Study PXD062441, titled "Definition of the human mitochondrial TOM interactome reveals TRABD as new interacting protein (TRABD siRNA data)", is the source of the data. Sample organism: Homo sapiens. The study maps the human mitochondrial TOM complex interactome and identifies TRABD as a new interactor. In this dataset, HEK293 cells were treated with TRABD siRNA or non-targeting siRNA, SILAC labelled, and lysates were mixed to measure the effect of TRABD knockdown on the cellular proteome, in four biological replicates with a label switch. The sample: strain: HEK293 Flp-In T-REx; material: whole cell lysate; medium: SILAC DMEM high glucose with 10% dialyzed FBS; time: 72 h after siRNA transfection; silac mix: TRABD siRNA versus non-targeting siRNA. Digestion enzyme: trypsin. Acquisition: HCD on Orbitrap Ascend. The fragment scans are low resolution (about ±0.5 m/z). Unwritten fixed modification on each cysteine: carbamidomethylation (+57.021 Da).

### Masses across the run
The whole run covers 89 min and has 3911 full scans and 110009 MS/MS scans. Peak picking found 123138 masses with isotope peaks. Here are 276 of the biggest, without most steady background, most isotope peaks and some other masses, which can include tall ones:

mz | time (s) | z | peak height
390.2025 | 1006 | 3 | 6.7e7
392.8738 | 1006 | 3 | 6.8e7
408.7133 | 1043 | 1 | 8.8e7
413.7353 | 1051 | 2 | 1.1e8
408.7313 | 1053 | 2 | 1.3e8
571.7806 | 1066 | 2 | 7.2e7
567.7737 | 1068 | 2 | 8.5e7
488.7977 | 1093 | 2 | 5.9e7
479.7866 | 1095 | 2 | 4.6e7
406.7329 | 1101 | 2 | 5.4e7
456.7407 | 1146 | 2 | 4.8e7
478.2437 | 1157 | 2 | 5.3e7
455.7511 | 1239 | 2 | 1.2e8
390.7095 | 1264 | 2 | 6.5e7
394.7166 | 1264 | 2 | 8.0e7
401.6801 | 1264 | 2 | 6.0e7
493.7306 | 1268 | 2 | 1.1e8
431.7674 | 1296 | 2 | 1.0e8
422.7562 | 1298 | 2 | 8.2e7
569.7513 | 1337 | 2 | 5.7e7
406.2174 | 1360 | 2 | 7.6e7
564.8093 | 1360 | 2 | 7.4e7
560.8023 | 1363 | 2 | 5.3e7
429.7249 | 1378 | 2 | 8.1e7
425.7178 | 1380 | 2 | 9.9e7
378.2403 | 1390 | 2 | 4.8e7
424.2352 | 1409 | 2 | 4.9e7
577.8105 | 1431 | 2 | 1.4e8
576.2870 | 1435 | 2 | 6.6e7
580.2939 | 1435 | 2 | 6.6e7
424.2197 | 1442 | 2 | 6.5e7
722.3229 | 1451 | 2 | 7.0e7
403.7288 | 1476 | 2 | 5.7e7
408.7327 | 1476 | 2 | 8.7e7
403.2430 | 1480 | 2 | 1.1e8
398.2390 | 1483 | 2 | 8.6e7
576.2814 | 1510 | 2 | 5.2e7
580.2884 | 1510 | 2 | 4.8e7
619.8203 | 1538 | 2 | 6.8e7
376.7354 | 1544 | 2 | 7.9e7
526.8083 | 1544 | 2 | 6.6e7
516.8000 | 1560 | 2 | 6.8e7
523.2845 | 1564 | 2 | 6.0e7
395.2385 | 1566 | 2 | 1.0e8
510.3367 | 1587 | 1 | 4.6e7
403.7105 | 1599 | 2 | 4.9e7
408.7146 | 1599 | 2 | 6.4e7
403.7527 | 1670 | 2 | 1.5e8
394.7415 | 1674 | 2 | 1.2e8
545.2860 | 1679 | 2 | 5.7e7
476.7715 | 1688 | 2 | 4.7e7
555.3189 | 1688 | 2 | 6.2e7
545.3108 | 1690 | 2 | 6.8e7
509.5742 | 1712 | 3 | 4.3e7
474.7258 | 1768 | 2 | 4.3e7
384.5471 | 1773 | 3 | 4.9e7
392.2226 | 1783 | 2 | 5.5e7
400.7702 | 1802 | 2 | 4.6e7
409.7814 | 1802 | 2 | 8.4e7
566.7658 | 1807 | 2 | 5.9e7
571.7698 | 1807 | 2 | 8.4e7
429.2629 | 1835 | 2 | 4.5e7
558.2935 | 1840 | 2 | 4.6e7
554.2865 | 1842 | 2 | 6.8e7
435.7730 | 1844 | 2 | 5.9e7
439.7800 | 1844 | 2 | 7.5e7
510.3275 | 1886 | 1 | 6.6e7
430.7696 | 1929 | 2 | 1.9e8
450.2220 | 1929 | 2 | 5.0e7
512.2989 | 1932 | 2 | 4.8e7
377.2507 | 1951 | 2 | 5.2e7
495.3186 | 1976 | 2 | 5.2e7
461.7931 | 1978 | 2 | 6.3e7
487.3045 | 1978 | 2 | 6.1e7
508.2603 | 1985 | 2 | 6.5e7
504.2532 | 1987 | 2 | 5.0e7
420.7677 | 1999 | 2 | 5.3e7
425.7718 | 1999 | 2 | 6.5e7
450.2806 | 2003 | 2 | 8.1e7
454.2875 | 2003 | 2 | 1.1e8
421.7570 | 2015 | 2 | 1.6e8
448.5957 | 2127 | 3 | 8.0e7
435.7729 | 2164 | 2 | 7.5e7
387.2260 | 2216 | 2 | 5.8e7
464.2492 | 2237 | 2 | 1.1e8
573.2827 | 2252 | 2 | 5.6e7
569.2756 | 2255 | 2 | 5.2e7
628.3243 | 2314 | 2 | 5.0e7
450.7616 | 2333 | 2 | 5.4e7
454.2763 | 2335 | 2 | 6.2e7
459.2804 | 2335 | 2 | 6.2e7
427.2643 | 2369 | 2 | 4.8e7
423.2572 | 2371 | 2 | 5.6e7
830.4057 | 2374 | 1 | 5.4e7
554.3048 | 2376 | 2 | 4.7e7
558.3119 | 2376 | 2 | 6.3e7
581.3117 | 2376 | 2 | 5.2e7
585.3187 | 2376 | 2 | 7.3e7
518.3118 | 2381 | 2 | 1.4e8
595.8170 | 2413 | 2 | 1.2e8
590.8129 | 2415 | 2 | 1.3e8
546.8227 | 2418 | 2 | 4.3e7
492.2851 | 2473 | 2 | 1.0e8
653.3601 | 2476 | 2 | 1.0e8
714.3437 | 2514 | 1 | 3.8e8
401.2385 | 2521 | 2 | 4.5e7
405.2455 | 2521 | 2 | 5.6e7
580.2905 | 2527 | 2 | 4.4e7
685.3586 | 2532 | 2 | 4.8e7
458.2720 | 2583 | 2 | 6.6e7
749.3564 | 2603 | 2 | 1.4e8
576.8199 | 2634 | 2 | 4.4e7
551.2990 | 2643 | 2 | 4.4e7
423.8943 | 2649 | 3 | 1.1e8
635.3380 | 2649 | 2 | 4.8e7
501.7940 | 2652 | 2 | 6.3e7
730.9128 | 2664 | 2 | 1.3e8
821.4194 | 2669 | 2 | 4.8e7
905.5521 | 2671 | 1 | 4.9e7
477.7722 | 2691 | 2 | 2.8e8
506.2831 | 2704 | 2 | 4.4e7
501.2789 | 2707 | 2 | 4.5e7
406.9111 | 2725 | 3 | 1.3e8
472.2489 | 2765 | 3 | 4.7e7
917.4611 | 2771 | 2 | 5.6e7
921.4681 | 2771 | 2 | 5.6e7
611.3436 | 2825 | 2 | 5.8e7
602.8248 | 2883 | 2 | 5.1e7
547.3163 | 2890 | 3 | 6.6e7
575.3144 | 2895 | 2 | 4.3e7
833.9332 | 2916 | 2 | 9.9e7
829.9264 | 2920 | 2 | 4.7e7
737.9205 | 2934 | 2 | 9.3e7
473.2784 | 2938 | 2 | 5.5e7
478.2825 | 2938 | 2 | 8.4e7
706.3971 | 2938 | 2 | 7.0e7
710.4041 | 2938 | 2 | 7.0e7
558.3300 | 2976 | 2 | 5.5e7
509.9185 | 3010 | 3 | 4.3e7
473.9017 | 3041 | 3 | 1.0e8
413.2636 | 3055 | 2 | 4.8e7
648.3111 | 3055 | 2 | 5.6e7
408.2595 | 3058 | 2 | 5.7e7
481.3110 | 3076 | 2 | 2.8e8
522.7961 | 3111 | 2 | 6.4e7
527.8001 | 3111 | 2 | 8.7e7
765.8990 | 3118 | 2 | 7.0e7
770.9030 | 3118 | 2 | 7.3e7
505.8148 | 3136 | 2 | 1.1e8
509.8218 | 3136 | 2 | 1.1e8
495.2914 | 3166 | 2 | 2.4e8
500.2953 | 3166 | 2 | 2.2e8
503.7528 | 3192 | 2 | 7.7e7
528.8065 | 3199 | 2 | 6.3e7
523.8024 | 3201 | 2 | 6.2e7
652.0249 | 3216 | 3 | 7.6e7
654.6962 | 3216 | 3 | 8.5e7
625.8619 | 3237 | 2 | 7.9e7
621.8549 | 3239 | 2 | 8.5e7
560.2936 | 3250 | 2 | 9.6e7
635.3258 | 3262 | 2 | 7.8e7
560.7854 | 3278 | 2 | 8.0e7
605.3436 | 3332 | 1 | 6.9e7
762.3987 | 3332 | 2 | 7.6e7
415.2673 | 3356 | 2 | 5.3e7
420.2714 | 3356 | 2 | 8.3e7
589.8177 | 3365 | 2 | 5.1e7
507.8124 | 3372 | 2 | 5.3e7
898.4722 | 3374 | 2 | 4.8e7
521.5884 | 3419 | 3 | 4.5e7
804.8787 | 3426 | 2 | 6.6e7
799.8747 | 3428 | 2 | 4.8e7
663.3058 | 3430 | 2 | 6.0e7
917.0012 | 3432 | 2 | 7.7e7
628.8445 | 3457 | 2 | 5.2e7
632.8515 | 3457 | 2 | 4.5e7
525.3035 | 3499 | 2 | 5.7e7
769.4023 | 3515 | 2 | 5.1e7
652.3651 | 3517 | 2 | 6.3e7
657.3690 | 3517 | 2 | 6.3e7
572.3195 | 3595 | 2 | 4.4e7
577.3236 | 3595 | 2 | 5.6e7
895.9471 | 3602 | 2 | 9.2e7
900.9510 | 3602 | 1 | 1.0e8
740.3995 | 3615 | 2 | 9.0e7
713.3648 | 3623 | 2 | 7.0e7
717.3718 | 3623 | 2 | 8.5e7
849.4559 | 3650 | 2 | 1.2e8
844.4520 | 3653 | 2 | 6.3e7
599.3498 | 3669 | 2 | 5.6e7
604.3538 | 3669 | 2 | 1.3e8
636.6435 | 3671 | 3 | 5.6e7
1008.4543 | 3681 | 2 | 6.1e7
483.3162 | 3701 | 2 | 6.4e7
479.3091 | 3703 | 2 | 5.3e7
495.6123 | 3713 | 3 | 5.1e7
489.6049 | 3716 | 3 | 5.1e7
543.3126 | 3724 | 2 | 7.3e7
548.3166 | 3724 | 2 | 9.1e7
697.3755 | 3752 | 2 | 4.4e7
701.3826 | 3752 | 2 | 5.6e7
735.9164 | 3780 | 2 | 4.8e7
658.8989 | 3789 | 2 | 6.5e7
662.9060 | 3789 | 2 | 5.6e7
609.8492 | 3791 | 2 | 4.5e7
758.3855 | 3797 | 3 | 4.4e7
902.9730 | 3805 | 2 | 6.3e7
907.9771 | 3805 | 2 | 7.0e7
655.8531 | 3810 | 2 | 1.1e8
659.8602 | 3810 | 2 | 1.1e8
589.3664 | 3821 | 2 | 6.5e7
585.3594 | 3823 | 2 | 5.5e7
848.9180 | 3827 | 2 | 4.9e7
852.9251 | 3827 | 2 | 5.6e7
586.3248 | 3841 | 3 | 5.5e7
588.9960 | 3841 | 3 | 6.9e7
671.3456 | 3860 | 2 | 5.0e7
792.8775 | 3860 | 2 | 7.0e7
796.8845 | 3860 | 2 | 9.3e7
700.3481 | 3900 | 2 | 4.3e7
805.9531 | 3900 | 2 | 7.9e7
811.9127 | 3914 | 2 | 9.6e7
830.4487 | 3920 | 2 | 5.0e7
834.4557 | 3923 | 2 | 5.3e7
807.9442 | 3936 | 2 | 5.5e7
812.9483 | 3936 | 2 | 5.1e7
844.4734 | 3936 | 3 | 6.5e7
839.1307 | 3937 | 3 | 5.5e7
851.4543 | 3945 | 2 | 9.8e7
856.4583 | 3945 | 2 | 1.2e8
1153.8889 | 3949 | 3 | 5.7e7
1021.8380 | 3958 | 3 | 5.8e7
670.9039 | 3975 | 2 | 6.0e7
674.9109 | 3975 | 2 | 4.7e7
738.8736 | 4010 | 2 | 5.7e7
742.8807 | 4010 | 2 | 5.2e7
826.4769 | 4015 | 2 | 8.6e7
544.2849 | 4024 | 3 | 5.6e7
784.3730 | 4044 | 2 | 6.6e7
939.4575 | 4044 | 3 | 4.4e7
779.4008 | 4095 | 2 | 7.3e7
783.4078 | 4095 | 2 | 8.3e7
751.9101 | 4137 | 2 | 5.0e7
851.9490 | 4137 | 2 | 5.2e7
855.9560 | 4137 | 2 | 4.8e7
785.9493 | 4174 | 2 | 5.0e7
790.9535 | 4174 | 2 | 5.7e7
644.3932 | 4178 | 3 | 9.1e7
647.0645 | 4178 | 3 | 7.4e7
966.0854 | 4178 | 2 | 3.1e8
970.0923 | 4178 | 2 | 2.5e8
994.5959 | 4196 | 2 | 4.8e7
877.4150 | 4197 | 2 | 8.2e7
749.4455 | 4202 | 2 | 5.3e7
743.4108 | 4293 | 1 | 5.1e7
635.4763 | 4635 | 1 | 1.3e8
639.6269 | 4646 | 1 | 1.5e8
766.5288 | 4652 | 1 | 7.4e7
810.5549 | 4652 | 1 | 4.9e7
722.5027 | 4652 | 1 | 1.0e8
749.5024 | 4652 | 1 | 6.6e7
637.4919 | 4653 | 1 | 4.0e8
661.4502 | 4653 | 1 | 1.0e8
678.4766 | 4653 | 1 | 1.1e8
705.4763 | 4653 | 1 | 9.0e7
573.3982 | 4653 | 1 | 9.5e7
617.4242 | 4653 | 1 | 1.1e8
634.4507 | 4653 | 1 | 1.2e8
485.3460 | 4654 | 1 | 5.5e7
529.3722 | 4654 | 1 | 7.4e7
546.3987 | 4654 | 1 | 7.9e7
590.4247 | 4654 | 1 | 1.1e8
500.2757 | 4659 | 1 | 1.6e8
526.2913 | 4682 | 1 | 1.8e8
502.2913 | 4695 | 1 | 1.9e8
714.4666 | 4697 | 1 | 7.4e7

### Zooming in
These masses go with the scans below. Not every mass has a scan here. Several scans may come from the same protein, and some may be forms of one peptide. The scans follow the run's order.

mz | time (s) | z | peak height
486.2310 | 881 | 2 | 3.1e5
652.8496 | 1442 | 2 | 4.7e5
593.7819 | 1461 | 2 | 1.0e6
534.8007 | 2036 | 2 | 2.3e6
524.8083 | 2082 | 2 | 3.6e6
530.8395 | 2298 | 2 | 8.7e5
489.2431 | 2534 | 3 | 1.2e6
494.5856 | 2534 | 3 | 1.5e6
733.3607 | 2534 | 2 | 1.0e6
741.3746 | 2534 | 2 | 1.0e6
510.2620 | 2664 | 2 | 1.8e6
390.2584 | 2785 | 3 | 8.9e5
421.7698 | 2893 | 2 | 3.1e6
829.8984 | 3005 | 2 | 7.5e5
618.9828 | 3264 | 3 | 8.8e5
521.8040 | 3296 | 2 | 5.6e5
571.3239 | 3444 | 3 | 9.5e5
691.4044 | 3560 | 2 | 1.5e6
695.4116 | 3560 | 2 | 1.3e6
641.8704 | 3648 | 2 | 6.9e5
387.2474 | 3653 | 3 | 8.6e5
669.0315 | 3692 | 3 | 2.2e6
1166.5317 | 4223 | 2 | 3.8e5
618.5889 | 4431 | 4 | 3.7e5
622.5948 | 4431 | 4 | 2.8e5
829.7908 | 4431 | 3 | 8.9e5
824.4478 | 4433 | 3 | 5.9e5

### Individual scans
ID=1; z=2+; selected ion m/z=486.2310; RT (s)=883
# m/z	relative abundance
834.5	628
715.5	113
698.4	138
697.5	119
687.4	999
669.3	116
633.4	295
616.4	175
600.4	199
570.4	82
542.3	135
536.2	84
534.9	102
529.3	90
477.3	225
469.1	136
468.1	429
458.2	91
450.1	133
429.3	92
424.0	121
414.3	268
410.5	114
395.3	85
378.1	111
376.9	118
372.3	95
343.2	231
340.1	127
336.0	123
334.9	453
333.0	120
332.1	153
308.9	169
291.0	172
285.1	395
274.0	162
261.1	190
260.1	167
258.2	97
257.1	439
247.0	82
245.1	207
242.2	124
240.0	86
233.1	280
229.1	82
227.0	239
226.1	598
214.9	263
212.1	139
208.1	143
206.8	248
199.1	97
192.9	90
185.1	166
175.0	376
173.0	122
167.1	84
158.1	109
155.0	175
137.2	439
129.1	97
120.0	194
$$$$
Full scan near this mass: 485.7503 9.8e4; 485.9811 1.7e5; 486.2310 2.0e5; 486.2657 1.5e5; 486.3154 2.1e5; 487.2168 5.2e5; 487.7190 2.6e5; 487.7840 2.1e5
Peaks accounted for:
| m/z | ion |
|---|---|
| 185.1 | y1 +R[Label:13C(6)15N(4)] |
| 343.2 | y3 +AS |
| 458.2 | y4 +D |
| 529.3 | y5 +A |
| 600.4 | y6 +A |
| 687.4 | y7 +S |
| 834.5 | y8 +F |
| 285.1 | b2 +HF |
| 372.3 | b3 +S |
| 257.1 | a2 |
| 477.3 | p-18(2+) |
| 120.0 | immonium F |
Matches:
  HFSAADASR[Label:13C(6)15N(4)] (0.99)

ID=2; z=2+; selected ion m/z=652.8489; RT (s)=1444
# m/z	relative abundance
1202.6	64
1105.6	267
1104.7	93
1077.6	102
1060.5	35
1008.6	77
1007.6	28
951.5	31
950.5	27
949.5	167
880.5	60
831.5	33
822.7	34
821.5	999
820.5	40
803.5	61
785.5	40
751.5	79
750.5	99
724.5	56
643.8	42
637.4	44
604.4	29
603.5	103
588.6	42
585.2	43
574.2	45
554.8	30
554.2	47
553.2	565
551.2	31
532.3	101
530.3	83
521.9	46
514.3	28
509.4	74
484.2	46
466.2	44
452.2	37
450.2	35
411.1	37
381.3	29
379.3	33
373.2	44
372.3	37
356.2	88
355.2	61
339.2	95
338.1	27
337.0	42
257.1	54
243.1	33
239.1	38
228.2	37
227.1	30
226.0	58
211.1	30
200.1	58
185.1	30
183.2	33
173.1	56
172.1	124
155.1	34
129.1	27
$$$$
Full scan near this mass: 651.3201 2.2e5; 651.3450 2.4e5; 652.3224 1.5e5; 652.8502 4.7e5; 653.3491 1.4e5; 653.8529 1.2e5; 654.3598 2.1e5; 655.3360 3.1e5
Peaks accounted for:
| m/z | ion |
|---|---|
| 185.1 | y1 +R[Label:13C(6)15N(4)] |
| 509.4 | y5 |
| 637.4 | y6 +Q |
| 724.5 | y7 +S |
| 821.5 | y8 +P |
| 949.5 | y9 +Q |
| 1077.6 | y10 +Q |
| 228.2 | b2 +LN |
| 356.2 | b3 +Q |
| 484.2 | b4 +Q |
| 803.5 | y8-18 |
| 1060.5 | y10-17 |
| 530.3 | y10-18(2+) |
| 211.1 | b2-17 |
| 466.2 | b4-18 |
| 200.1 | a2 |
| 339.2 | y3 or b3-17 |
| 822.7 | y8 M+1 |
| 950.5 | y9 M+1 |
Matches:
  LNQQPSQGLGPR[Label:13C(6)15N(4)] (0.99)

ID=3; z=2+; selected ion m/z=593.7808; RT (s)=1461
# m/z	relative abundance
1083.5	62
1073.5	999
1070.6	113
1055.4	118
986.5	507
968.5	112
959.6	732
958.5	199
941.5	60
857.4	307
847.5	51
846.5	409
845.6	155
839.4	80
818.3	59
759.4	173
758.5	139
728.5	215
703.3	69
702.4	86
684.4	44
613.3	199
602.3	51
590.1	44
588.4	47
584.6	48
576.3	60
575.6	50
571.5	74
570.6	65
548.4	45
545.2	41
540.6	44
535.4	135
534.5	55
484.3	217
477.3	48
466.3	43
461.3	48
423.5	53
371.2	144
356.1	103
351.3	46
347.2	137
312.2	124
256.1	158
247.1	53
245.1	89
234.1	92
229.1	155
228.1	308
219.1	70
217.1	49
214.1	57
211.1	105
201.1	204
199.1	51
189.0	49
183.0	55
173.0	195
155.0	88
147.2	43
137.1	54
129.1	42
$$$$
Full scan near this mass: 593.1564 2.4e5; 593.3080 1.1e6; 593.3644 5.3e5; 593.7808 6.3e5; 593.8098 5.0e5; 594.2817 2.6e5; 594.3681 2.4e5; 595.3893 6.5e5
Peaks accounted for:
| m/z | ion |
|---|---|
| 155.0 | y1 +K[Label:13C(6)15N(2)] |
| 256.1 | y2 +T |
| 371.2 | y3 +D |
| 484.3 | y4 +L |
| 613.3 | y5 +E |
| 728.5 | y6 +D |
| 857.4 | y7 +E |
| 986.5 | y8 +E |
| 1073.5 | y9 +S |
| 201.1 | b2 +IS |
| 137.1 | y1-18 |
| 466.3 | y4-18 |
| 839.4 | y7-18 |
| 968.5 | y8-18 |
| 1055.4 | y9-18 |
| 312.2 | b3-18 |
| 173.0 | a2 |
Matches:
  ISEEDELDTK[Label:13C(6)15N(2)] (0.99)

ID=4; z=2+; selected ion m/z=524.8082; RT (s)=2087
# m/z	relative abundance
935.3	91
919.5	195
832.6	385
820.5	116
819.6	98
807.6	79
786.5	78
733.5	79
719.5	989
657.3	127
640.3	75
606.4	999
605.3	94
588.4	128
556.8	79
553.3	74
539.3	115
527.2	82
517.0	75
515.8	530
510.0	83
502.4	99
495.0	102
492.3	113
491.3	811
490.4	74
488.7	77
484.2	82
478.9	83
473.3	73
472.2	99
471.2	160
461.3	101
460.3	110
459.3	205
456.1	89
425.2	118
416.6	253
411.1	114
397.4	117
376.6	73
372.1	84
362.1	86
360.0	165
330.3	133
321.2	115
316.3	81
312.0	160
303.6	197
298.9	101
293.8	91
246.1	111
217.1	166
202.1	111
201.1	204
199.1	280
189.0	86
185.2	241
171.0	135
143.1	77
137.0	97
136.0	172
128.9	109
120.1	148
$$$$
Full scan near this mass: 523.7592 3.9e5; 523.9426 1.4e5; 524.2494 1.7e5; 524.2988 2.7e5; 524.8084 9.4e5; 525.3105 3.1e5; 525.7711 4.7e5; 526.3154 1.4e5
Peaks accounted for:
| m/z | ion |
|---|---|
| 185.2 | y1 +R[Label:13C(6)15N(4)] |
| 321.2 | y2 +K[Label:13C(6)15N(2)] |
| 491.3 | y4 +GI |
| 606.4 | y5 +D |
| 719.5 | y6 +I |
| 832.6 | y7 +L |
| 919.5 | y8 +S |
| 217.1 | b2 +ES |
| 330.3 | b3 +L |
| 588.4 | y5-18 |
| 199.1 | b2-18 |
| 425.2 | b4-18 |
| 515.8 | p-18(2+) |
| 492.3 | y4 M+1 |
Matches:
  ESLIDGIK[Label:13C(6)15N(2)]R[Label:13C(6)15N(4)] (0.98)

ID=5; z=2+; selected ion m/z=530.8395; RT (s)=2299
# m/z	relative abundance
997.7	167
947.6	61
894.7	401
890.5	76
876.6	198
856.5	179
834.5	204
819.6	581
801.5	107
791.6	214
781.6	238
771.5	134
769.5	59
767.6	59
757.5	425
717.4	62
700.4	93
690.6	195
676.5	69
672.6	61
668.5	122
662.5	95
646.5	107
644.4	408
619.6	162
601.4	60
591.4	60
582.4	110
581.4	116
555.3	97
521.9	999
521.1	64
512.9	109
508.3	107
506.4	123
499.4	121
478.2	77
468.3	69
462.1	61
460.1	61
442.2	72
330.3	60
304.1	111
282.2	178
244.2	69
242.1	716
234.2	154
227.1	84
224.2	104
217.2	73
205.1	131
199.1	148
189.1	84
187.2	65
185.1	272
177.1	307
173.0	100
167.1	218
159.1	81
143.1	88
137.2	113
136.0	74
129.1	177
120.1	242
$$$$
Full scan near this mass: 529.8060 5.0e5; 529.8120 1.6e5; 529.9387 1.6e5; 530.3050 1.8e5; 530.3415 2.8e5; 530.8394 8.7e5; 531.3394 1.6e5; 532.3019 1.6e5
Peaks accounted for:
| m/z | ion |
|---|---|
| 185.1 | y1 +R[Label:13C(6)15N(4)] |
| 242.1 | y2 +G |
| 442.2 | y4 +AE |
| 555.3 | y5 +L |
| 668.5 | y6 +L |
| 781.6 | y7 +I |
| 894.7 | y8 +I |
| 506.4 | b4 |
| 619.6 | b5 +L |
| 690.6 | b6 +A |
| 819.6 | b7 +E |
| 876.6 | b8 +G |
| 224.2 | y2-18 |
| 601.4 | b5-18 |
| 672.6 | b6-18 |
| 801.5 | b7-18 |
| 521.9 | p-18(2+) |
Matches:
  R[Label:13C(6)15N(4)]IILLAEGR[Label:13C(6)15N(4)] (0.99)

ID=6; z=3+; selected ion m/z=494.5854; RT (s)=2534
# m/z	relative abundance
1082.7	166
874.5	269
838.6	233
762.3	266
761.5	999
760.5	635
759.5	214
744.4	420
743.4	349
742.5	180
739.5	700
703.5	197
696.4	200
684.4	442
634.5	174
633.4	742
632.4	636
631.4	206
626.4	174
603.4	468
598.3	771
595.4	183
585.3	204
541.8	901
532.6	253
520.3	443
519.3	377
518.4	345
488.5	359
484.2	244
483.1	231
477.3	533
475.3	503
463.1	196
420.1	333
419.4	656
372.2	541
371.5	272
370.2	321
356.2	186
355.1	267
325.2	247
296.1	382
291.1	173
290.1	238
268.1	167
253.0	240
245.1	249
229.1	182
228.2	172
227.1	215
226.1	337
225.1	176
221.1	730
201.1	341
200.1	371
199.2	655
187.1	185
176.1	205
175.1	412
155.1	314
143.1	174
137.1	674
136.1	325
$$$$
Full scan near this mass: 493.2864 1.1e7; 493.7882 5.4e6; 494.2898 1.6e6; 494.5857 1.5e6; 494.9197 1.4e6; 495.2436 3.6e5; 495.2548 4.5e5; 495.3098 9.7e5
Peaks accounted for:
| m/z | ion |
|---|---|
| 155.1 | y1 +K[Label:13C(6)15N(2)] |
| 226.1 | y2 +A |
| 325.2 | y3 +V |
| 488.5 | y4 +Y |
| 603.4 | y5 +D |
| 739.5 | y6 +K[Label:13C(6)15N(2)] |
| 370.2 | y6(2+) |
| 838.6 | y7 +V |
| 420.1 | y7(2+) |
| 484.2 | y8(2+) +E |
| 1082.7 | y9 +D |
| 541.8 | y9(2+) |
| 598.3 | y10(2+) +L |
| 684.4 | y12(2+) +GD |
| 743.4 | b7 |
| 372.2 | b7(2+) |
| 137.1 | y1-18 |
| 585.3 | y5-18 |
| 626.4 | b6-18 |
| 136.1 | immonium Y |
Matches:
  NGDLDEVK[Label:13C(6)15N(2)]DYVAK[Label:13C(6)15N(2)] (0.99)

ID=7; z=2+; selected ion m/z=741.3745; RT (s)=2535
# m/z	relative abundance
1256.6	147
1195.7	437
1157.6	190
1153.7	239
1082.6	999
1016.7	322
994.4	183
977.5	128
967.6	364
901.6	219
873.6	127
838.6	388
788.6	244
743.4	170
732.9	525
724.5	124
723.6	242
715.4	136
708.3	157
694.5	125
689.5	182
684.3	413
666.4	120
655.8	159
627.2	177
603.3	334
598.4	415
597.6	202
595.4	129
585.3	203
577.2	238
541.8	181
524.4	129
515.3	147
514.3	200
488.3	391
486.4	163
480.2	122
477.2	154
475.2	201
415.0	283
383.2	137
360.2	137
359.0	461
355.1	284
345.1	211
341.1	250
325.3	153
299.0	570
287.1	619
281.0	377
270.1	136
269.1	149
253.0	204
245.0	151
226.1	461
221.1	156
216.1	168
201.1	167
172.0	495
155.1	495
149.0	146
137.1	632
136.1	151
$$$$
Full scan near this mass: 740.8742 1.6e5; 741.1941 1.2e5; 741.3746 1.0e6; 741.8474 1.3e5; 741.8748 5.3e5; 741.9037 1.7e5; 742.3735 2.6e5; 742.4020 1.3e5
The same neutral mass as scan 6, in a different charge state and at about the same time. Recurring here: scan 6's y3, y4, y5, y7, y9, y9(2+), y10(2+) and y12(2+).
Peaks accounted for:
| m/z | ion |
|---|---|
| 226.1 | y2 +AK[Label:13C(6)15N(2)] |
| 325.3 | y3 +V |
| 488.3 | y4 +Y |
| 603.3 | y5 +D |
| 838.6 | y7 +VK[Label:13C(6)15N(2)] |
| 967.6 | y8 +E |
| 1082.6 | y9 +D |
| 541.8 | y9(2+) |
| 1195.7 | y10 +L |
| 598.4 | y10(2+) |
| 684.3 | y12(2+) +GD |
| 172.0 | b2 +NG |
| 287.1 | b3 +D |
| 743.4 | b7 |
| 994.4 | b9 +K[Label:13C(6)15N(2)]D |
| 1157.6 | b10 +Y |
| 1256.6 | b11 +V |
| 137.1 | y1-18 |
| 585.3 | y5-18 |
| 269.1 | b3-18 |
| 383.2 | b4-17 |
| 627.2 | b6-17 |
| 977.5 | b9-17 |
| 715.4 | a7 |
| 155.1 | y1 or b2-17 |
| 732.9 | p-18(2+) |
| 136.1 | immonium Y |
Matches:
  NGDLDEVK[Label:13C(6)15N(2)]DYVAK[Label:13C(6)15N(2)] (0.99)

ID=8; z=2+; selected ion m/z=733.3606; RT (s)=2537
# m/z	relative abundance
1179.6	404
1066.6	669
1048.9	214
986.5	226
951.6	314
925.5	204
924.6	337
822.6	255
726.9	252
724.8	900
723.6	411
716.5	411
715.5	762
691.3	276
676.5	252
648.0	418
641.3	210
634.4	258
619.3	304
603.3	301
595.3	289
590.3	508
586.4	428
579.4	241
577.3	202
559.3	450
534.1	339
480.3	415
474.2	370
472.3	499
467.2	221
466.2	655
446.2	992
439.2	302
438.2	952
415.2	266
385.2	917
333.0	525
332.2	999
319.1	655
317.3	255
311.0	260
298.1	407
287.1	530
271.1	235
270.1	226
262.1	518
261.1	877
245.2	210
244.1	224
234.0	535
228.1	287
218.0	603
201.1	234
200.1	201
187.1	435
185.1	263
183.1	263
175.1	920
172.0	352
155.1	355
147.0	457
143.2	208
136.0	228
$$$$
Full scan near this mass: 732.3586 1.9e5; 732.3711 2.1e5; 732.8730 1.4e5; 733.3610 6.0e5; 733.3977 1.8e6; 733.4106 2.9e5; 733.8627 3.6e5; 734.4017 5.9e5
Compared with scan 6, the neutral mass is about 16.03 Da lighter. Moved by the same mass, divided by the ion's charge: scan 6's y6 to 723.6, y7 to 822.6, y9 to 1066.6, y9(2+) to 534.1, y10(2+) to 590.3.
Peaks accounted for:
| m/z | ion |
|---|---|
| 147.0 | y1 +K |
| 218.0 | y2 +A |
| 317.3 | y3 +V |
| 480.3 | y4 +Y |
| 595.3 | y5 +D |
| 723.6 | y6 +K |
| 822.6 | y7 +V |
| 951.6 | y8 +E |
| 1066.6 | y9 +D |
| 534.1 | y9(2+) |
| 1179.6 | y10 +L |
| 590.3 | y10(2+) |
| 648.0 | y11(2+) +D |
| 676.5 | y12(2+) +G |
| 172.0 | b2 +NG |
| 287.1 | b3 +D |
| 986.5 | b9 |
| 200.1 | y2-18 |
| 201.1 | y2-17 |
| 577.3 | y5-18 |
| 155.1 | b2-17 |
| 270.1 | b3-17 |
| 724.8 | p-18(2+) |
| 136.0 | immonium Y |
Matches:
  NGDLDEVKDYVAK (0.99)

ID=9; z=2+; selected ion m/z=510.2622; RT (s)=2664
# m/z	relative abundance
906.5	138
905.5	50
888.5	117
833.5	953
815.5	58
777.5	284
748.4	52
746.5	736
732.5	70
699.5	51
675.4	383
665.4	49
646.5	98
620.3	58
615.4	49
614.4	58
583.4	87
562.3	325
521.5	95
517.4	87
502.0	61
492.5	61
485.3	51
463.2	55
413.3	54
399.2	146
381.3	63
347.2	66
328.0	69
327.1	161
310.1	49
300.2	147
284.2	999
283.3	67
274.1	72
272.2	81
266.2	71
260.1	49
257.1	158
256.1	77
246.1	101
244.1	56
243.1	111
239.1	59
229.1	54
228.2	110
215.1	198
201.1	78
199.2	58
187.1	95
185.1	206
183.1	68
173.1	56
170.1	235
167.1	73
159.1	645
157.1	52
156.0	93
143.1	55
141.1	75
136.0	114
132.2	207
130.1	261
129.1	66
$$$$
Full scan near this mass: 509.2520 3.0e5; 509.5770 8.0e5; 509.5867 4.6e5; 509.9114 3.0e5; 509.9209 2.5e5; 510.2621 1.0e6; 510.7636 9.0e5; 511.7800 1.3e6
Peaks accounted for:
| m/z | ion |
|---|---|
| 185.1 | y1 +R[Label:13C(6)15N(4)] |
| 284.2 | y2 +V |
| 399.2 | y3 +D |
| 562.3 | y4 +Y |
| 675.4 | y5 +L |
| 746.5 | y6 +A |
| 833.5 | y7 +S |
| 274.1 | b2 +WS |
| 167.1 | y1-18 |
| 266.2 | y2-18 |
| 381.3 | y3-18 |
| 815.5 | y7-18 |
| 256.1 | b2-18 |
| 257.1 | b2-17 |
| 327.1 | b3-18 |
| 246.1 | a2 |
| 136.0 | immonium Y |
Matches:
  WSALYDVR[Label:13C(6)15N(4)] (0.99)

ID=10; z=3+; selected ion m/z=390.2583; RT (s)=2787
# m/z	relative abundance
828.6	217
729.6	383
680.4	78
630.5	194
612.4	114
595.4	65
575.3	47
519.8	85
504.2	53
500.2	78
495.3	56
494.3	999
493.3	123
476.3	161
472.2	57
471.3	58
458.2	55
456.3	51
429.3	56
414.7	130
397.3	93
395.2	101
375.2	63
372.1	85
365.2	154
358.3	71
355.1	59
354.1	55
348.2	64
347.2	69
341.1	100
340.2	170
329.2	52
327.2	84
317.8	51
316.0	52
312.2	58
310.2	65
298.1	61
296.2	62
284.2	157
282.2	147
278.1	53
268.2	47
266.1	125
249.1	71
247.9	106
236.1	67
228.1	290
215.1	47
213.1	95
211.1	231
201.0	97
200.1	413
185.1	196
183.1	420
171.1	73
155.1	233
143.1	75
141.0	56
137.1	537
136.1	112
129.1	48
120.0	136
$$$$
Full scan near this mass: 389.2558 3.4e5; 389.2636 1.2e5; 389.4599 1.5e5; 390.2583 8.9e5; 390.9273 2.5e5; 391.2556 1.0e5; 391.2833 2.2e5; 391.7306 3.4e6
Peaks accounted for:
| m/z | ion |
|---|---|
| 155.1 | y1 +K[Label:13C(6)15N(2)] |
| 284.2 | y2 +E |
| 397.3 | y3 +L |
| 494.3 | y4 +P |
| 247.9 | y4(2+) |
| 630.5 | y5 +K[Label:13C(6)15N(2)] |
| 316.0 | y5(2+) |
| 729.6 | y6 +V |
| 365.2 | y6(2+) |
| 828.6 | y7 +V |
| 414.7 | y7(2+) |
| 471.3 | y8(2+) +L |
| 228.1 | b2 +LN |
| 137.1 | y1-18 |
| 266.1 | y2-18 |
| 476.3 | y4-18 |
| 200.1 | a2 |
| 211.1 | y5(3+) or b2-17 |
| 495.3 | y4 M+1 |
Matches:
  LNLVVK[Label:13C(6)15N(2)]PLEK[Label:13C(6)15N(2)] (0.99)

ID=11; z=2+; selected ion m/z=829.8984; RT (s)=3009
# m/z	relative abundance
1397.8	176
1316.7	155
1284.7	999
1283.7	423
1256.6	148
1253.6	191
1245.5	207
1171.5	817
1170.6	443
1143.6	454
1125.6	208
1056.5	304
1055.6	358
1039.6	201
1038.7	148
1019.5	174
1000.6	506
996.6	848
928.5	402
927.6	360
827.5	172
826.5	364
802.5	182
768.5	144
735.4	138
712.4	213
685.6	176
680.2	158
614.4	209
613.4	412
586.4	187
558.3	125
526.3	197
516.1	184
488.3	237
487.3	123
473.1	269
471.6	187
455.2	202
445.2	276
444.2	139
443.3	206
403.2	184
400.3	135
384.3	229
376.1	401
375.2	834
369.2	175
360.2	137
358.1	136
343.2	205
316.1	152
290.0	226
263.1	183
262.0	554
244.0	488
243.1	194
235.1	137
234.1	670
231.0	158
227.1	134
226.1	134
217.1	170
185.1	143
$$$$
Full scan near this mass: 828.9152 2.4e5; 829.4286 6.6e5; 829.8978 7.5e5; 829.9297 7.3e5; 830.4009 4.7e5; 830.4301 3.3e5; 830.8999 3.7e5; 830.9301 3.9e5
Peaks accounted for:
| m/z | ion |
|---|---|
| 185.1 | y1 +R[Label:13C(6)15N(4)] |
| 369.2 | y3 +SP |
| 826.5 | y8 |
| 1056.5 | y10 +DD |
| 1143.6 | y11 +S |
| 1256.6 | y12 +L |
| 685.6 | y13(2+) +L |
| 290.0 | b2 +CE |
| 403.2 | b3 +L |
| 516.1 | b4 +L |
| 1125.6 | y11-18 |
| 262.0 | a2 |
| 375.2 | a3 |
| 488.3 | a4 |
| 827.5 | y8 M+1 |
Matches:
  CELLSDDSLAVSSPR[Label:13C(6)15N(4)] (0.98)

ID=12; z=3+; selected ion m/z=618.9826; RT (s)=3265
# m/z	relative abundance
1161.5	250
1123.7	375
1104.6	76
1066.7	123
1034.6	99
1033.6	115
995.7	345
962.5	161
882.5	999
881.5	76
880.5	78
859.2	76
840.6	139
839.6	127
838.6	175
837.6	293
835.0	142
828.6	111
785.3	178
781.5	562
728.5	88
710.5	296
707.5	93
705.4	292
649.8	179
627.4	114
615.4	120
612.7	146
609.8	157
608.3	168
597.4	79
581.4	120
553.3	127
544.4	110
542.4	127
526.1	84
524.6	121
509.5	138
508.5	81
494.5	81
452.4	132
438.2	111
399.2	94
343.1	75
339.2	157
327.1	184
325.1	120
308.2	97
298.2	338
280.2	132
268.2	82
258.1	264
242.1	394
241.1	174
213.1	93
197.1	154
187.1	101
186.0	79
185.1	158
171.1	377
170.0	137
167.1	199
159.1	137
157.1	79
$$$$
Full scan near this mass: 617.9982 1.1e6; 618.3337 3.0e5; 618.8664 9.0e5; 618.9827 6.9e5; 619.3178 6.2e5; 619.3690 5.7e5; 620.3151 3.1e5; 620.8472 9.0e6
Peaks accounted for:
| m/z | ion |
|---|---|
| 185.1 | y1 +R[Label:13C(6)15N(4)] |
| 298.2 | y2 +L |
| 542.4 | y4 +ED |
| 705.4 | y5 +Y |
| 962.5 | y8 +GTV |
| 1104.6 | y10 +AA |
| 1161.5 | y11 +G |
| 581.4 | y11(2+) |
| 649.8 | y12(2+) +H |
| 785.3 | y15(2+) +GTI |
| 835.0 | y16(2+) +V |
| 343.1 | b3 +WVG |
| 526.1 | b11(2+) |
| 167.1 | y1-18 |
| 280.2 | y2-18 |
| 268.2 | b2-18 |
| 325.1 | b3-18 |
| 438.2 | b9-18(2+) |
| 258.1 | a2 |
| 159.1 | immonium W |
Matches:
  WVGTIHGAAGTVYEDLR[Label:13C(6)15N(4)] (0.99)

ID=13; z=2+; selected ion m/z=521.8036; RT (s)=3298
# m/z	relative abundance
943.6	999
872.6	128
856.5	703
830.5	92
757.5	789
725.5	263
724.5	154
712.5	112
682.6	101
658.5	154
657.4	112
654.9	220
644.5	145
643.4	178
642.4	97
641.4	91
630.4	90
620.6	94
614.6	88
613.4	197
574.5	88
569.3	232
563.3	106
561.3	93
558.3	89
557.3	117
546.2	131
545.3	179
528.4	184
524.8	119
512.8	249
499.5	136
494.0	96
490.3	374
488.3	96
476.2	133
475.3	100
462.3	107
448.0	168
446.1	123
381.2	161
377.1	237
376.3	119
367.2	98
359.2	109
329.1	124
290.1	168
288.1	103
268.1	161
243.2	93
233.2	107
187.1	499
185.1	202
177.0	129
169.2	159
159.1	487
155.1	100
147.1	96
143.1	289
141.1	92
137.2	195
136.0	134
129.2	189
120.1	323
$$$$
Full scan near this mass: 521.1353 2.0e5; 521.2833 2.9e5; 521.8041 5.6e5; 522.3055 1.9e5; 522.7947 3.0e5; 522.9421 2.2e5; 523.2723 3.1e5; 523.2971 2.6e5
Peaks accounted for:
| m/z | ion |
|---|---|
| 155.1 | y1 +K[Label:13C(6)15N(2)] |
| 381.2 | y3 +II |
| 528.4 | y4 +F |
| 643.4 | y5 +D |
| 757.5 | y6 +N |
| 856.5 | y7 +V |
| 943.6 | y8 +S |
| 187.1 | b2 +VS |
| 137.2 | y1-18 |
| 169.2 | b2-18 |
| 159.1 | a2 |
| 268.1 | b3-18 or y2 |
| 512.8 | p-18(2+) |
| 120.1 | immonium F |
Matches:
  VSVNDFIIK[Label:13C(6)15N(2)] (0.99)

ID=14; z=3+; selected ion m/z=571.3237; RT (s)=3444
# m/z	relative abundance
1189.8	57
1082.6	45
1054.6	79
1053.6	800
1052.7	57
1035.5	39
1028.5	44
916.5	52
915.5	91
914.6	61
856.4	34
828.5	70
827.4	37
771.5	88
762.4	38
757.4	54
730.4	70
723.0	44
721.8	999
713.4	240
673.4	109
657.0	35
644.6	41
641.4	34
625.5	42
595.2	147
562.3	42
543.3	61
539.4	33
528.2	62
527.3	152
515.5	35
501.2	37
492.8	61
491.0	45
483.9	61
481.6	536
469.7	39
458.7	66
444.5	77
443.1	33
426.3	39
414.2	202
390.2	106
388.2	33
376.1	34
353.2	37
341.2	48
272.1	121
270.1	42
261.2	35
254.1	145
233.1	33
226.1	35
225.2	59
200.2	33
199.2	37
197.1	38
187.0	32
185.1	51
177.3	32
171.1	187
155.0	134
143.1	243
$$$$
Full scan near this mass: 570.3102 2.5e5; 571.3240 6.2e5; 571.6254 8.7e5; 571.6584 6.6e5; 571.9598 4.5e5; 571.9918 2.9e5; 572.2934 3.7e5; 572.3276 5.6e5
Peaks accounted for:
| m/z | ion |
|---|---|
| 185.1 | y1 +R[Label:13C(6)15N(4)] |
| 414.2 | y4 +SAA |
| 527.3 | y5 +I |
| 713.4 | y6 +W |
| 828.5 | y7 +D |
| 1053.6 | y9 +PQ |
| 1189.8 | y10 +K[Label:13C(6)15N(2)] |
| 595.2 | y10(2+) |
| 673.4 | y12(2+) +GV |
| 721.8 | y13(2+) +P |
| 481.6 | y13(3+) |
| 771.5 | y14(2+) +V |
| 171.1 | b2 +AV |
| 270.1 | b3 +V |
| 1035.5 | y9-18 |
| 143.1 | a2 |
| 528.2 | y5 M+1 |
| 1054.6 | y9 M+1 |
Matches:
  AVVPGVK[Label:13C(6)15N(2)]PQDWISAAR[Label:13C(6)15N(4)] (0.99)

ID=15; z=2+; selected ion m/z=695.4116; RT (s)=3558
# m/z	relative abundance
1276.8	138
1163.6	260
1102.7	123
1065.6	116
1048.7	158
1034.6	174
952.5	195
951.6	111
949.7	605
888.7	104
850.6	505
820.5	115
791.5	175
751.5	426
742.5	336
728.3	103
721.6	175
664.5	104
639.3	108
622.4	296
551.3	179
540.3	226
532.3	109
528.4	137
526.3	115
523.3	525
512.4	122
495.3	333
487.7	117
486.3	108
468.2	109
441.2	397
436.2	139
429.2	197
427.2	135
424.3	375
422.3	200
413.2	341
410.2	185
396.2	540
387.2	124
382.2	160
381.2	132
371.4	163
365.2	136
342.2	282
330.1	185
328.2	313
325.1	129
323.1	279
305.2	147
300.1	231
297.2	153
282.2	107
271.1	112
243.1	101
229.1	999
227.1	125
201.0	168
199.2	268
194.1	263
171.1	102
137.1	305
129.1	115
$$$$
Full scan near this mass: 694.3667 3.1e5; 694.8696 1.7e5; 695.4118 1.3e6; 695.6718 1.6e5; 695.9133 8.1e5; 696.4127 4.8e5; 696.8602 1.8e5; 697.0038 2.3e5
Peaks accounted for:
| m/z | ion |
|---|---|
| 229.1 | y2 +PL |
| 365.2 | y3 +K[Label:13C(6)15N(2)] |
| 422.3 | y4 +G |
| 551.3 | y5 +E |
| 664.5 | y6 +L |
| 751.5 | y7 +S |
| 850.6 | y8 +V |
| 949.7 | y9 +V |
| 1048.7 | y10 +V |
| 1276.8 | y13 +GGN |
| 171.1 | b2 +LG |
| 342.2 | b4 +GN |
| 441.2 | b5 +V |
| 540.3 | b6 +V |
| 639.3 | b7 +V |
| 325.1 | b4-17 |
| 424.3 | b5-17 |
| 523.3 | b6-17 |
| 622.4 | b7-17 |
| 951.6 | b10-17 |
| 512.4 | a6 |
Matches:
  LGGNVVVSLEGK[Label:13C(6)15N(2)]PL (0.99)

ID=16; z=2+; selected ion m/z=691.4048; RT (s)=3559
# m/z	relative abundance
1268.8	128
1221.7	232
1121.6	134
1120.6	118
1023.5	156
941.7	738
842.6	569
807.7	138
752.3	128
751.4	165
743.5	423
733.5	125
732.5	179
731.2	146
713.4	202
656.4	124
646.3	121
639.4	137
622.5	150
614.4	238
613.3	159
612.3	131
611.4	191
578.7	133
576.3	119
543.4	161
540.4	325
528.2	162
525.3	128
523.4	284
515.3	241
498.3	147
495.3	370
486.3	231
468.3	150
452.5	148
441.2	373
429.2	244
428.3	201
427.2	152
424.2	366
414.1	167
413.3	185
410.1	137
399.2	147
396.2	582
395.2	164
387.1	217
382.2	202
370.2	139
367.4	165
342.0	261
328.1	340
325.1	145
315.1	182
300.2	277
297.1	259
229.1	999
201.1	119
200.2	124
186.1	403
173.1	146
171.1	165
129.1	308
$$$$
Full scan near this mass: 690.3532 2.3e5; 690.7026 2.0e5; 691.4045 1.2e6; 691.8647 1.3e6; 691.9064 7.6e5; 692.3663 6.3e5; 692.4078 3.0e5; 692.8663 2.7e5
Compared with scan 15, this peptide measures about 8.01 Da lighter. Shared peaks include that scan's b2, b4, b5, b6, b7 and y2. Shifted by that mass: scan 15's y5 to 543.4, y6 to 656.4, y7 to 743.5, y8 to 842.6, y9 to 941.7.
Peaks accounted for:
| m/z | ion |
|---|---|
| 229.1 | y2 +PL |
| 543.4 | y5 +EGK |
| 656.4 | y6 +L |
| 743.5 | y7 +S |
| 842.6 | y8 +V |
| 941.7 | y9 +V |
| 1268.8 | y13 |
| 171.1 | b2 +LG |
| 342.0 | b4 +GN |
| 441.2 | b5 +V |
| 540.4 | b6 +V |
| 639.4 | b7 +V |
| 396.2 | y4-18 |
| 525.3 | y5-18 |
| 325.1 | b4-17 |
| 424.2 | b5-17 |
| 523.4 | b6-17 |
| 622.5 | b7-17 |
| 200.2 | a3 |
| 413.3 | a5 |
Matches:
  LGGNVVVSLEGKPL (0.99)

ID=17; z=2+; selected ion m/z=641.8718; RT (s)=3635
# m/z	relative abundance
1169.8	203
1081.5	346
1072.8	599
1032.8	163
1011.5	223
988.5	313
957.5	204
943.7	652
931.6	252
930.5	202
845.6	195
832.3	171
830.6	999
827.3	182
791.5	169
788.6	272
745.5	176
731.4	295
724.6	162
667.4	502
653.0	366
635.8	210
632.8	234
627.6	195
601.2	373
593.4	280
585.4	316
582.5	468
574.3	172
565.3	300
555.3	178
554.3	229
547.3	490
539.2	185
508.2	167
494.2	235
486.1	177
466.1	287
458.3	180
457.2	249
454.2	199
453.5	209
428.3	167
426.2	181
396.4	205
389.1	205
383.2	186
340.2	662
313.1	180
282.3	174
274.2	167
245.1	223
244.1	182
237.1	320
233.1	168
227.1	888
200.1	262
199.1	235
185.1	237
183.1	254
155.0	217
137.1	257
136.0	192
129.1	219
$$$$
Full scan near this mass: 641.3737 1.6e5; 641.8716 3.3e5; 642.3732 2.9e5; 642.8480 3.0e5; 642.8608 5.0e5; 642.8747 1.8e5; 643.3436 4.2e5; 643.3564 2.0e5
Peaks accounted for:
| m/z | ion |
|---|---|
| 185.1 | y1 +R[Label:13C(6)15N(4)] |
| 313.1 | y2 +Q |
| 426.2 | y3 +L |
| 554.3 | y4 +Q |
| 667.4 | y5 +I |
| 830.6 | y6 +Y |
| 943.7 | y7 +I |
| 1072.8 | y8 +E |
| 1169.8 | y9 +P |
| 585.4 | y9(2+) |
| 340.2 | b3 +LPE |
| 453.5 | b4 +I |
| 183.1 | a2 |
| 632.8 | p-18(2+) |
| 136.0 | immonium Y |
Matches:
  LPEIYIQLQR[Label:13C(6)15N(4)] (0.99)

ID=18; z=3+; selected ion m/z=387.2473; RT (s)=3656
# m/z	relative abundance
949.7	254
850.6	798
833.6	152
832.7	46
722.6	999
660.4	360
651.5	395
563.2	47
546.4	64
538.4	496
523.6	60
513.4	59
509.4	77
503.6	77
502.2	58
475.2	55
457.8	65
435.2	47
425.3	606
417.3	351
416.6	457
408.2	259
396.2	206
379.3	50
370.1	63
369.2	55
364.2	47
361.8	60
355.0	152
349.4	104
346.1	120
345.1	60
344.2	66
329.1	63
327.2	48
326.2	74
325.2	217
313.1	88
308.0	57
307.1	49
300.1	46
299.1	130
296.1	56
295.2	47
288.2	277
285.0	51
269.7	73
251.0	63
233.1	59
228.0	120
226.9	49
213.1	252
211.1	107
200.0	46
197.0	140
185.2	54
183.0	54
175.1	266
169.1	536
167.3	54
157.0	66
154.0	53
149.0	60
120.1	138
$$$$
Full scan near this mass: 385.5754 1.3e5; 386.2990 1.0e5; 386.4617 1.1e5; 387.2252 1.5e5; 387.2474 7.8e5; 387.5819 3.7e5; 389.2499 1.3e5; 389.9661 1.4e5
Peaks accounted for:
| m/z | ion |
|---|---|
| 175.1 | y1 +R |
| 288.2 | y2 +L |
| 425.3 | y3 +H |
| 213.1 | y3(2+) |
| 538.4 | y4 +L |
| 651.5 | y5 +L |
| 722.6 | y6 +A |
| 361.8 | y6(2+) |
| 850.6 | y7 +Q |
| 949.7 | y8 +V |
| 211.1 | b2 +IP |
| 509.4 | b5 +VQA |
| 408.2 | y3-17 |
| 833.6 | y7-17 |
Matches:
  IPVQALLHLR (0.99)

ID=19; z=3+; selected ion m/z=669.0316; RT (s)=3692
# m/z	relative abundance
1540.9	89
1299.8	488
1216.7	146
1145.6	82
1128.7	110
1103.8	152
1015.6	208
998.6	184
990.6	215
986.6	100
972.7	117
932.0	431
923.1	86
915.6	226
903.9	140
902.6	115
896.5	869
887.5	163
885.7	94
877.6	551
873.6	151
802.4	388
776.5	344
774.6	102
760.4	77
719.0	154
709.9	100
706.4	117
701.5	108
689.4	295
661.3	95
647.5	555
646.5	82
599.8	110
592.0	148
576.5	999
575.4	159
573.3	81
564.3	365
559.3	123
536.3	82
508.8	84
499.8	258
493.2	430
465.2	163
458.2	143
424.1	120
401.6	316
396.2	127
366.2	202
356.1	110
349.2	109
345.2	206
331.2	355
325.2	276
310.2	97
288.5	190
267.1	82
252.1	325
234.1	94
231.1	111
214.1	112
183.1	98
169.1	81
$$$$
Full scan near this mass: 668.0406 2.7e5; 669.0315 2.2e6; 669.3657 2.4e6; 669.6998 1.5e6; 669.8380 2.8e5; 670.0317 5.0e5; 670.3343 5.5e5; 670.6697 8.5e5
Peaks accounted for:
| m/z | ion |
|---|---|
| 576.5 | y5 |
| 689.4 | y6 +I |
| 345.2 | y6(2+) |
| 802.4 | y7 +I |
| 401.6 | y7(2+) |
| 1216.7 | y11 |
| 709.9 | y13(2+) +MA |
| 774.6 | y14(2+) +E |
| 458.2 | b4 |
| 706.4 | b13-18(2+) |
| 559.3 | y5-17 or a5 |
Matches:
  NLTEEMAGLDEIIAK[Label:13C(6)15N(2)]LTK[Label:13C(6)15N(2)] (0.70)
  something unlisted (0.30)

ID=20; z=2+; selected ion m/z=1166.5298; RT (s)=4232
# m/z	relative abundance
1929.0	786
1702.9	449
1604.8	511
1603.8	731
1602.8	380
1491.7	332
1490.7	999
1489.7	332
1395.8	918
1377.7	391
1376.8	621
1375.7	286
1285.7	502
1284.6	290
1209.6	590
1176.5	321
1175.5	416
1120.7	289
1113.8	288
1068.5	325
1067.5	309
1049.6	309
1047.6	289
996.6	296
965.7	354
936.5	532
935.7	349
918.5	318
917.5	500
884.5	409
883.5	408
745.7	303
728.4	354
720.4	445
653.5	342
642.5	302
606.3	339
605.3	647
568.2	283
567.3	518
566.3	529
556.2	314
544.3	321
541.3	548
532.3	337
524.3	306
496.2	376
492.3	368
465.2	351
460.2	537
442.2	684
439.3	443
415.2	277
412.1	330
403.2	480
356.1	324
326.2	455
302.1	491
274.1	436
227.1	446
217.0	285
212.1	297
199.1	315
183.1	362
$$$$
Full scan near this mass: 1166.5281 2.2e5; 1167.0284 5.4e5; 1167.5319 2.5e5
Peaks accounted for:
| m/z | ion |
|---|---|
| 302.1 | y2 +FK[Label:13C(6)15N(2)] |
| 465.2 | y3 +Y |
| 936.5 | y7 |
| 1049.6 | y8 +I |
| 1209.6 | y9 +C |
| 605.3 | y9(2+) |
| 1395.8 | y10 +W |
| 965.7 | y14(2+) |
| 403.2 | b4 |
| 532.3 | b5 +E |
Matches:
  GETDEEYLWCIEQTLYFK[Label:13C(6)15N(2)] (0.90)

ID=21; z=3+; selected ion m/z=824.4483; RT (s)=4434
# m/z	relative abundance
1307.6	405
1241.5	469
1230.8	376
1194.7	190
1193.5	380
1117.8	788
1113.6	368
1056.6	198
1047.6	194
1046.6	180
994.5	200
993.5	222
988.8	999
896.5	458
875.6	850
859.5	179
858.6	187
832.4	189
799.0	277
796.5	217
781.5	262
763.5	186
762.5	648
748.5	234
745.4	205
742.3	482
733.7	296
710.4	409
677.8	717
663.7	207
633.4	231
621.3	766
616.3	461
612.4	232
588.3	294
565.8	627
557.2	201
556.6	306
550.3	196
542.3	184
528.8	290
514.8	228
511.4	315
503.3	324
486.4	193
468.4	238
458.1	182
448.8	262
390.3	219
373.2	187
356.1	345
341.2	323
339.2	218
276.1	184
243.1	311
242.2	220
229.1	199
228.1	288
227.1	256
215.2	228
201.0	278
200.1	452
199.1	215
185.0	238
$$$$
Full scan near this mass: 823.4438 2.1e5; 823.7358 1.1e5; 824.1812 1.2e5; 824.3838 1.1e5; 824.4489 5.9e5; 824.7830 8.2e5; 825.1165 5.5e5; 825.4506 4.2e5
Peaks accounted for:
| m/z | ion |
|---|---|
| 373.2 | y3 +LLK |
| 486.4 | y4 +L |
| 633.4 | y5 +F |
| 762.5 | y6 +E |
| 875.6 | y7 +L |
| 988.8 | y8 +I |
| 1117.8 | y9 +E |
| 1230.8 | y10 +L |
| 616.3 | y10(2+) |
| 339.2 | b3 +KPL |
| 710.4 | b6 +HYA |
| 781.5 | b7 +A |
| 896.5 | b8 +D |
| 448.8 | b8(2+) |
| 1056.6 | b9 +C |
| 528.8 | b9(2+) |
| 1113.6 | b10 +G |
| 557.2 | b10(2+) |
| 1241.5 | b11 +Q |
| 621.3 | b11(2+) |
| 677.8 | b12(2+) +L |
| 742.3 | b13(2+) +E |
| 799.0 | b14(2+) +I |
| 993.5 | b17(2+) +LEF |
| 242.2 | y2-18 |
| 468.4 | y4-18 |
| 858.6 | y7-17 |
| 612.4 | b11-18(2+) |
Matches:
  KPLHYAADCGQLEILEFLLLK (0.99)

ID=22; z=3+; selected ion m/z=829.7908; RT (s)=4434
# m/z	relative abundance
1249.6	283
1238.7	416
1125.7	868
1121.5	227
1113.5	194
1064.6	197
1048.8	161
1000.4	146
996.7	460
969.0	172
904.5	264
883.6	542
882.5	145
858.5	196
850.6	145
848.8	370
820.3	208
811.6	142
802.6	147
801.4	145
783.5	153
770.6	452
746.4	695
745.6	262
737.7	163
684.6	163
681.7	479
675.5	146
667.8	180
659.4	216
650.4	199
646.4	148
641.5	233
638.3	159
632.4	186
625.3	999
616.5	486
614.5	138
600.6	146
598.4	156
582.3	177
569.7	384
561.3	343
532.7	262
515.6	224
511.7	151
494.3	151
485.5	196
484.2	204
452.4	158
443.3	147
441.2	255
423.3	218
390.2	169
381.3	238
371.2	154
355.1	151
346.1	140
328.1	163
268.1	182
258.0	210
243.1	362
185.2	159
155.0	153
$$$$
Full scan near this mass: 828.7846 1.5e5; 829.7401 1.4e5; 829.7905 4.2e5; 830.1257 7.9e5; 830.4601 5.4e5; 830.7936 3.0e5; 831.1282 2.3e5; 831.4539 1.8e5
Peaks accounted for:
| m/z | ion |
|---|---|
| 268.1 | y2 +LK[Label:13C(6)15N(2)] |
| 381.3 | y3 +L |
| 494.3 | y4 +L |
| 641.5 | y5 +F |
| 770.6 | y6 +E |
| 883.6 | y7 +L |
| 996.7 | y8 +I |
| 1125.7 | y9 +E |
| 1238.7 | y10 +L |
| 484.2 | b4 |
| 243.1 | b4(2+) |
| 904.5 | b8 |
| 1064.6 | b9 +C |
| 532.7 | b9(2+) |
| 1121.5 | b10 +G |
| 561.3 | b10(2+) |
| 1249.6 | b11 +Q |
| 625.3 | b11(2+) |
| 681.7 | b12(2+) +L |
| 746.4 | b13(2+) +E |
| 616.5 | b16(3+) or b11-18(2+) |
Matches:
  K[Label:13C(6)15N(2)]PLHYAADCGQLEILEFLLLK[Label:13C(6)15N(2)] (0.99)

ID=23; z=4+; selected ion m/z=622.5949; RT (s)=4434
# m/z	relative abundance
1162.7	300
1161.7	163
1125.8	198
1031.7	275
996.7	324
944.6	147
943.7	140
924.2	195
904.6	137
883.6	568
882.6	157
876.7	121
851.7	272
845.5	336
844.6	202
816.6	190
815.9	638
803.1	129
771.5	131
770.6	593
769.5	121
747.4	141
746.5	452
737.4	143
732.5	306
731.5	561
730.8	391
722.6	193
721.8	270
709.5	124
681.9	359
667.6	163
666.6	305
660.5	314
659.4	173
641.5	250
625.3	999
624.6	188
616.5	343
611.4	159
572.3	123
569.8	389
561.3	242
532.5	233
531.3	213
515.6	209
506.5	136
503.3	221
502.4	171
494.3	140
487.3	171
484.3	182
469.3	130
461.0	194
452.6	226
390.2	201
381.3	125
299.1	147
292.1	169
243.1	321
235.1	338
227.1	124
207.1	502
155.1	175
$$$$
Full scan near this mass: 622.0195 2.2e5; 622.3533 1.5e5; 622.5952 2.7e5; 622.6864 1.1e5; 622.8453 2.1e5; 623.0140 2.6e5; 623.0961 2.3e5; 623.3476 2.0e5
Same neutral mass as scan 22, in a different charge state and at about the same time. Recurring here: scan 22's b13(2+), y3, y4, y5, y6, y7, y8 and y9.
Peaks accounted for:
| m/z | ion |
|---|---|
| 155.1 | y1 +K[Label:13C(6)15N(2)] |
| 381.3 | y3 +LL |
| 494.3 | y4 +L |
| 641.5 | y5 +F |
| 770.6 | y6 +E |
| 883.6 | y7 +L |
| 996.7 | y8 +I |
| 1125.8 | y9 +E |
| 484.3 | b4 |
| 243.1 | b4(2+) |
| 904.6 | b8 |
| 561.3 | b10(2+) +CG |
| 625.3 | b11(2+) +Q |
| 681.9 | b12(2+) +L |
| 746.5 | b13(2+) +E |
| 803.1 | b14(2+) +I |
| 924.2 | b16(2+) +LE |
| 737.4 | b13-18(2+) |
| 616.5 | b16(3+) or b11-18(2+) |
Matches:
  K[Label:13C(6)15N(2)]PLHYAADCGQLEILEFLLLK[Label:13C(6)15N(2)] (0.99)

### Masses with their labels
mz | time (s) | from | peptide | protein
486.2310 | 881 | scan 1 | HFSAADASR[Label:13C(6)15N(4)] | UBL4A
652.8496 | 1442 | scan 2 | LNQQPSQGLGPR[Label:13C(6)15N(4)] | GNL1
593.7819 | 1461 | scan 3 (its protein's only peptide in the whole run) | ISEEDELDTK[Label:13C(6)15N(2)] | PEA15 (rests on one peptide)
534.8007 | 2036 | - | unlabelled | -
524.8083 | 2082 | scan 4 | ESLIDGIK[Label:13C(6)15N(2)]R[Label:13C(6)15N(4)] | AHCY (or a close relative)
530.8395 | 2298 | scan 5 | R[Label:13C(6)15N(4)]IILLAEGR[Label:13C(6)15N(4)] | AHCY
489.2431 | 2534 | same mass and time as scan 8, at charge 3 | NGDLDEVKDYVAK | MTPN
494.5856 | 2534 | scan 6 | NGDLDEVK[Label:13C(6)15N(2)]DYVAK[Label:13C(6)15N(2)] | MTPN
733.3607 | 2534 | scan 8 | NGDLDEVKDYVAK | MTPN
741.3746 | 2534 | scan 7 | NGDLDEVK[Label:13C(6)15N(2)]DYVAK[Label:13C(6)15N(2)] | MTPN
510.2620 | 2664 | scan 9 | WSALYDVR[Label:13C(6)15N(4)] | UBE2C
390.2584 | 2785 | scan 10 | LNLVVK[Label:13C(6)15N(2)]PLEK[Label:13C(6)15N(2)] | UBL4A
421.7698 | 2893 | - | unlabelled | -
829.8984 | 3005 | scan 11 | CELLSDDSLAVSSPR[Label:13C(6)15N(4)] | APEH
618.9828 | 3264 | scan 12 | WVGTIHGAAGTVYEDLR[Label:13C(6)15N(4)] | UBE2C
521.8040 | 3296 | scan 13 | VSVNDFIIK[Label:13C(6)15N(2)] | PDHX
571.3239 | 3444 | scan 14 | AVVPGVK[Label:13C(6)15N(2)]PQDWISAAR[Label:13C(6)15N(4)] | EMC7
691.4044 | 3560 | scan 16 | LGGNVVVSLEGKPL | CFL2
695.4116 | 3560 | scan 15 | LGGNVVVSLEGK[Label:13C(6)15N(2)]PL | CFL2
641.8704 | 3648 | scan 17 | LPEIYIQLQR[Label:13C(6)15N(4)] | EHD4
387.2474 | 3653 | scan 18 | IPVQALLHLR | GNL1
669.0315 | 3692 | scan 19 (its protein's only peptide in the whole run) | NLTEEMAGLDEIIAK[Label:13C(6)15N(2)]LTK[Label:13C(6)15N(2)] (uncertain) | MYH6 (or a close relative), if the peptide is right (rests on one peptide)
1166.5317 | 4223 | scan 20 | GETDEEYLWCIEQTLYFK[Label:13C(6)15N(2)] | AHCY
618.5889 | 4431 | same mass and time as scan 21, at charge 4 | KPLHYAADCGQLEILEFLLLK | MTPN
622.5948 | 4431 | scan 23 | K[Label:13C(6)15N(2)]PLHYAADCGQLEILEFLLLK[Label:13C(6)15N(2)] | MTPN
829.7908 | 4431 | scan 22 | K[Label:13C(6)15N(2)]PLHYAADCGQLEILEFLLLK[Label:13C(6)15N(2)] | MTPN
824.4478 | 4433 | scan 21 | KPLHYAADCGQLEILEFLLLK | MTPN

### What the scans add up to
- Scans 1 and 10: 2 peptides of Ubiquitin-like protein 4A (UBL4A, P11441). These scans cover residues 67-76 and 106-114 of its 157 residues.
- Scans 2 and 18: 2 peptides of Guanine nucleotide-binding protein-like 1 (GNL1, P36915). These scans cover residues 63-74 and 451-460 of its 607 residues.
- Scans 4, 5 and 20: 3 peptides of Adenosylhomocysteinase (AHCY, P23526). These scans cover residues 104-121, 197-205 and 335-343 of its 432 residues. 1 of the peptides could also come from a close relative.
- Scans 6, 7, 8, 21, 22 and 23: 2 peptides of Myotrophin (MTPN, P58546). These scans cover residues 12-24 and 37-57 of its 118 residues.
- Scans 9 and 12: 2 peptides of Ubiquitin-conjugating enzyme E2 C (UBE2C, O00762). These scans cover residues 62-78 and 122-129 of its 179 residues.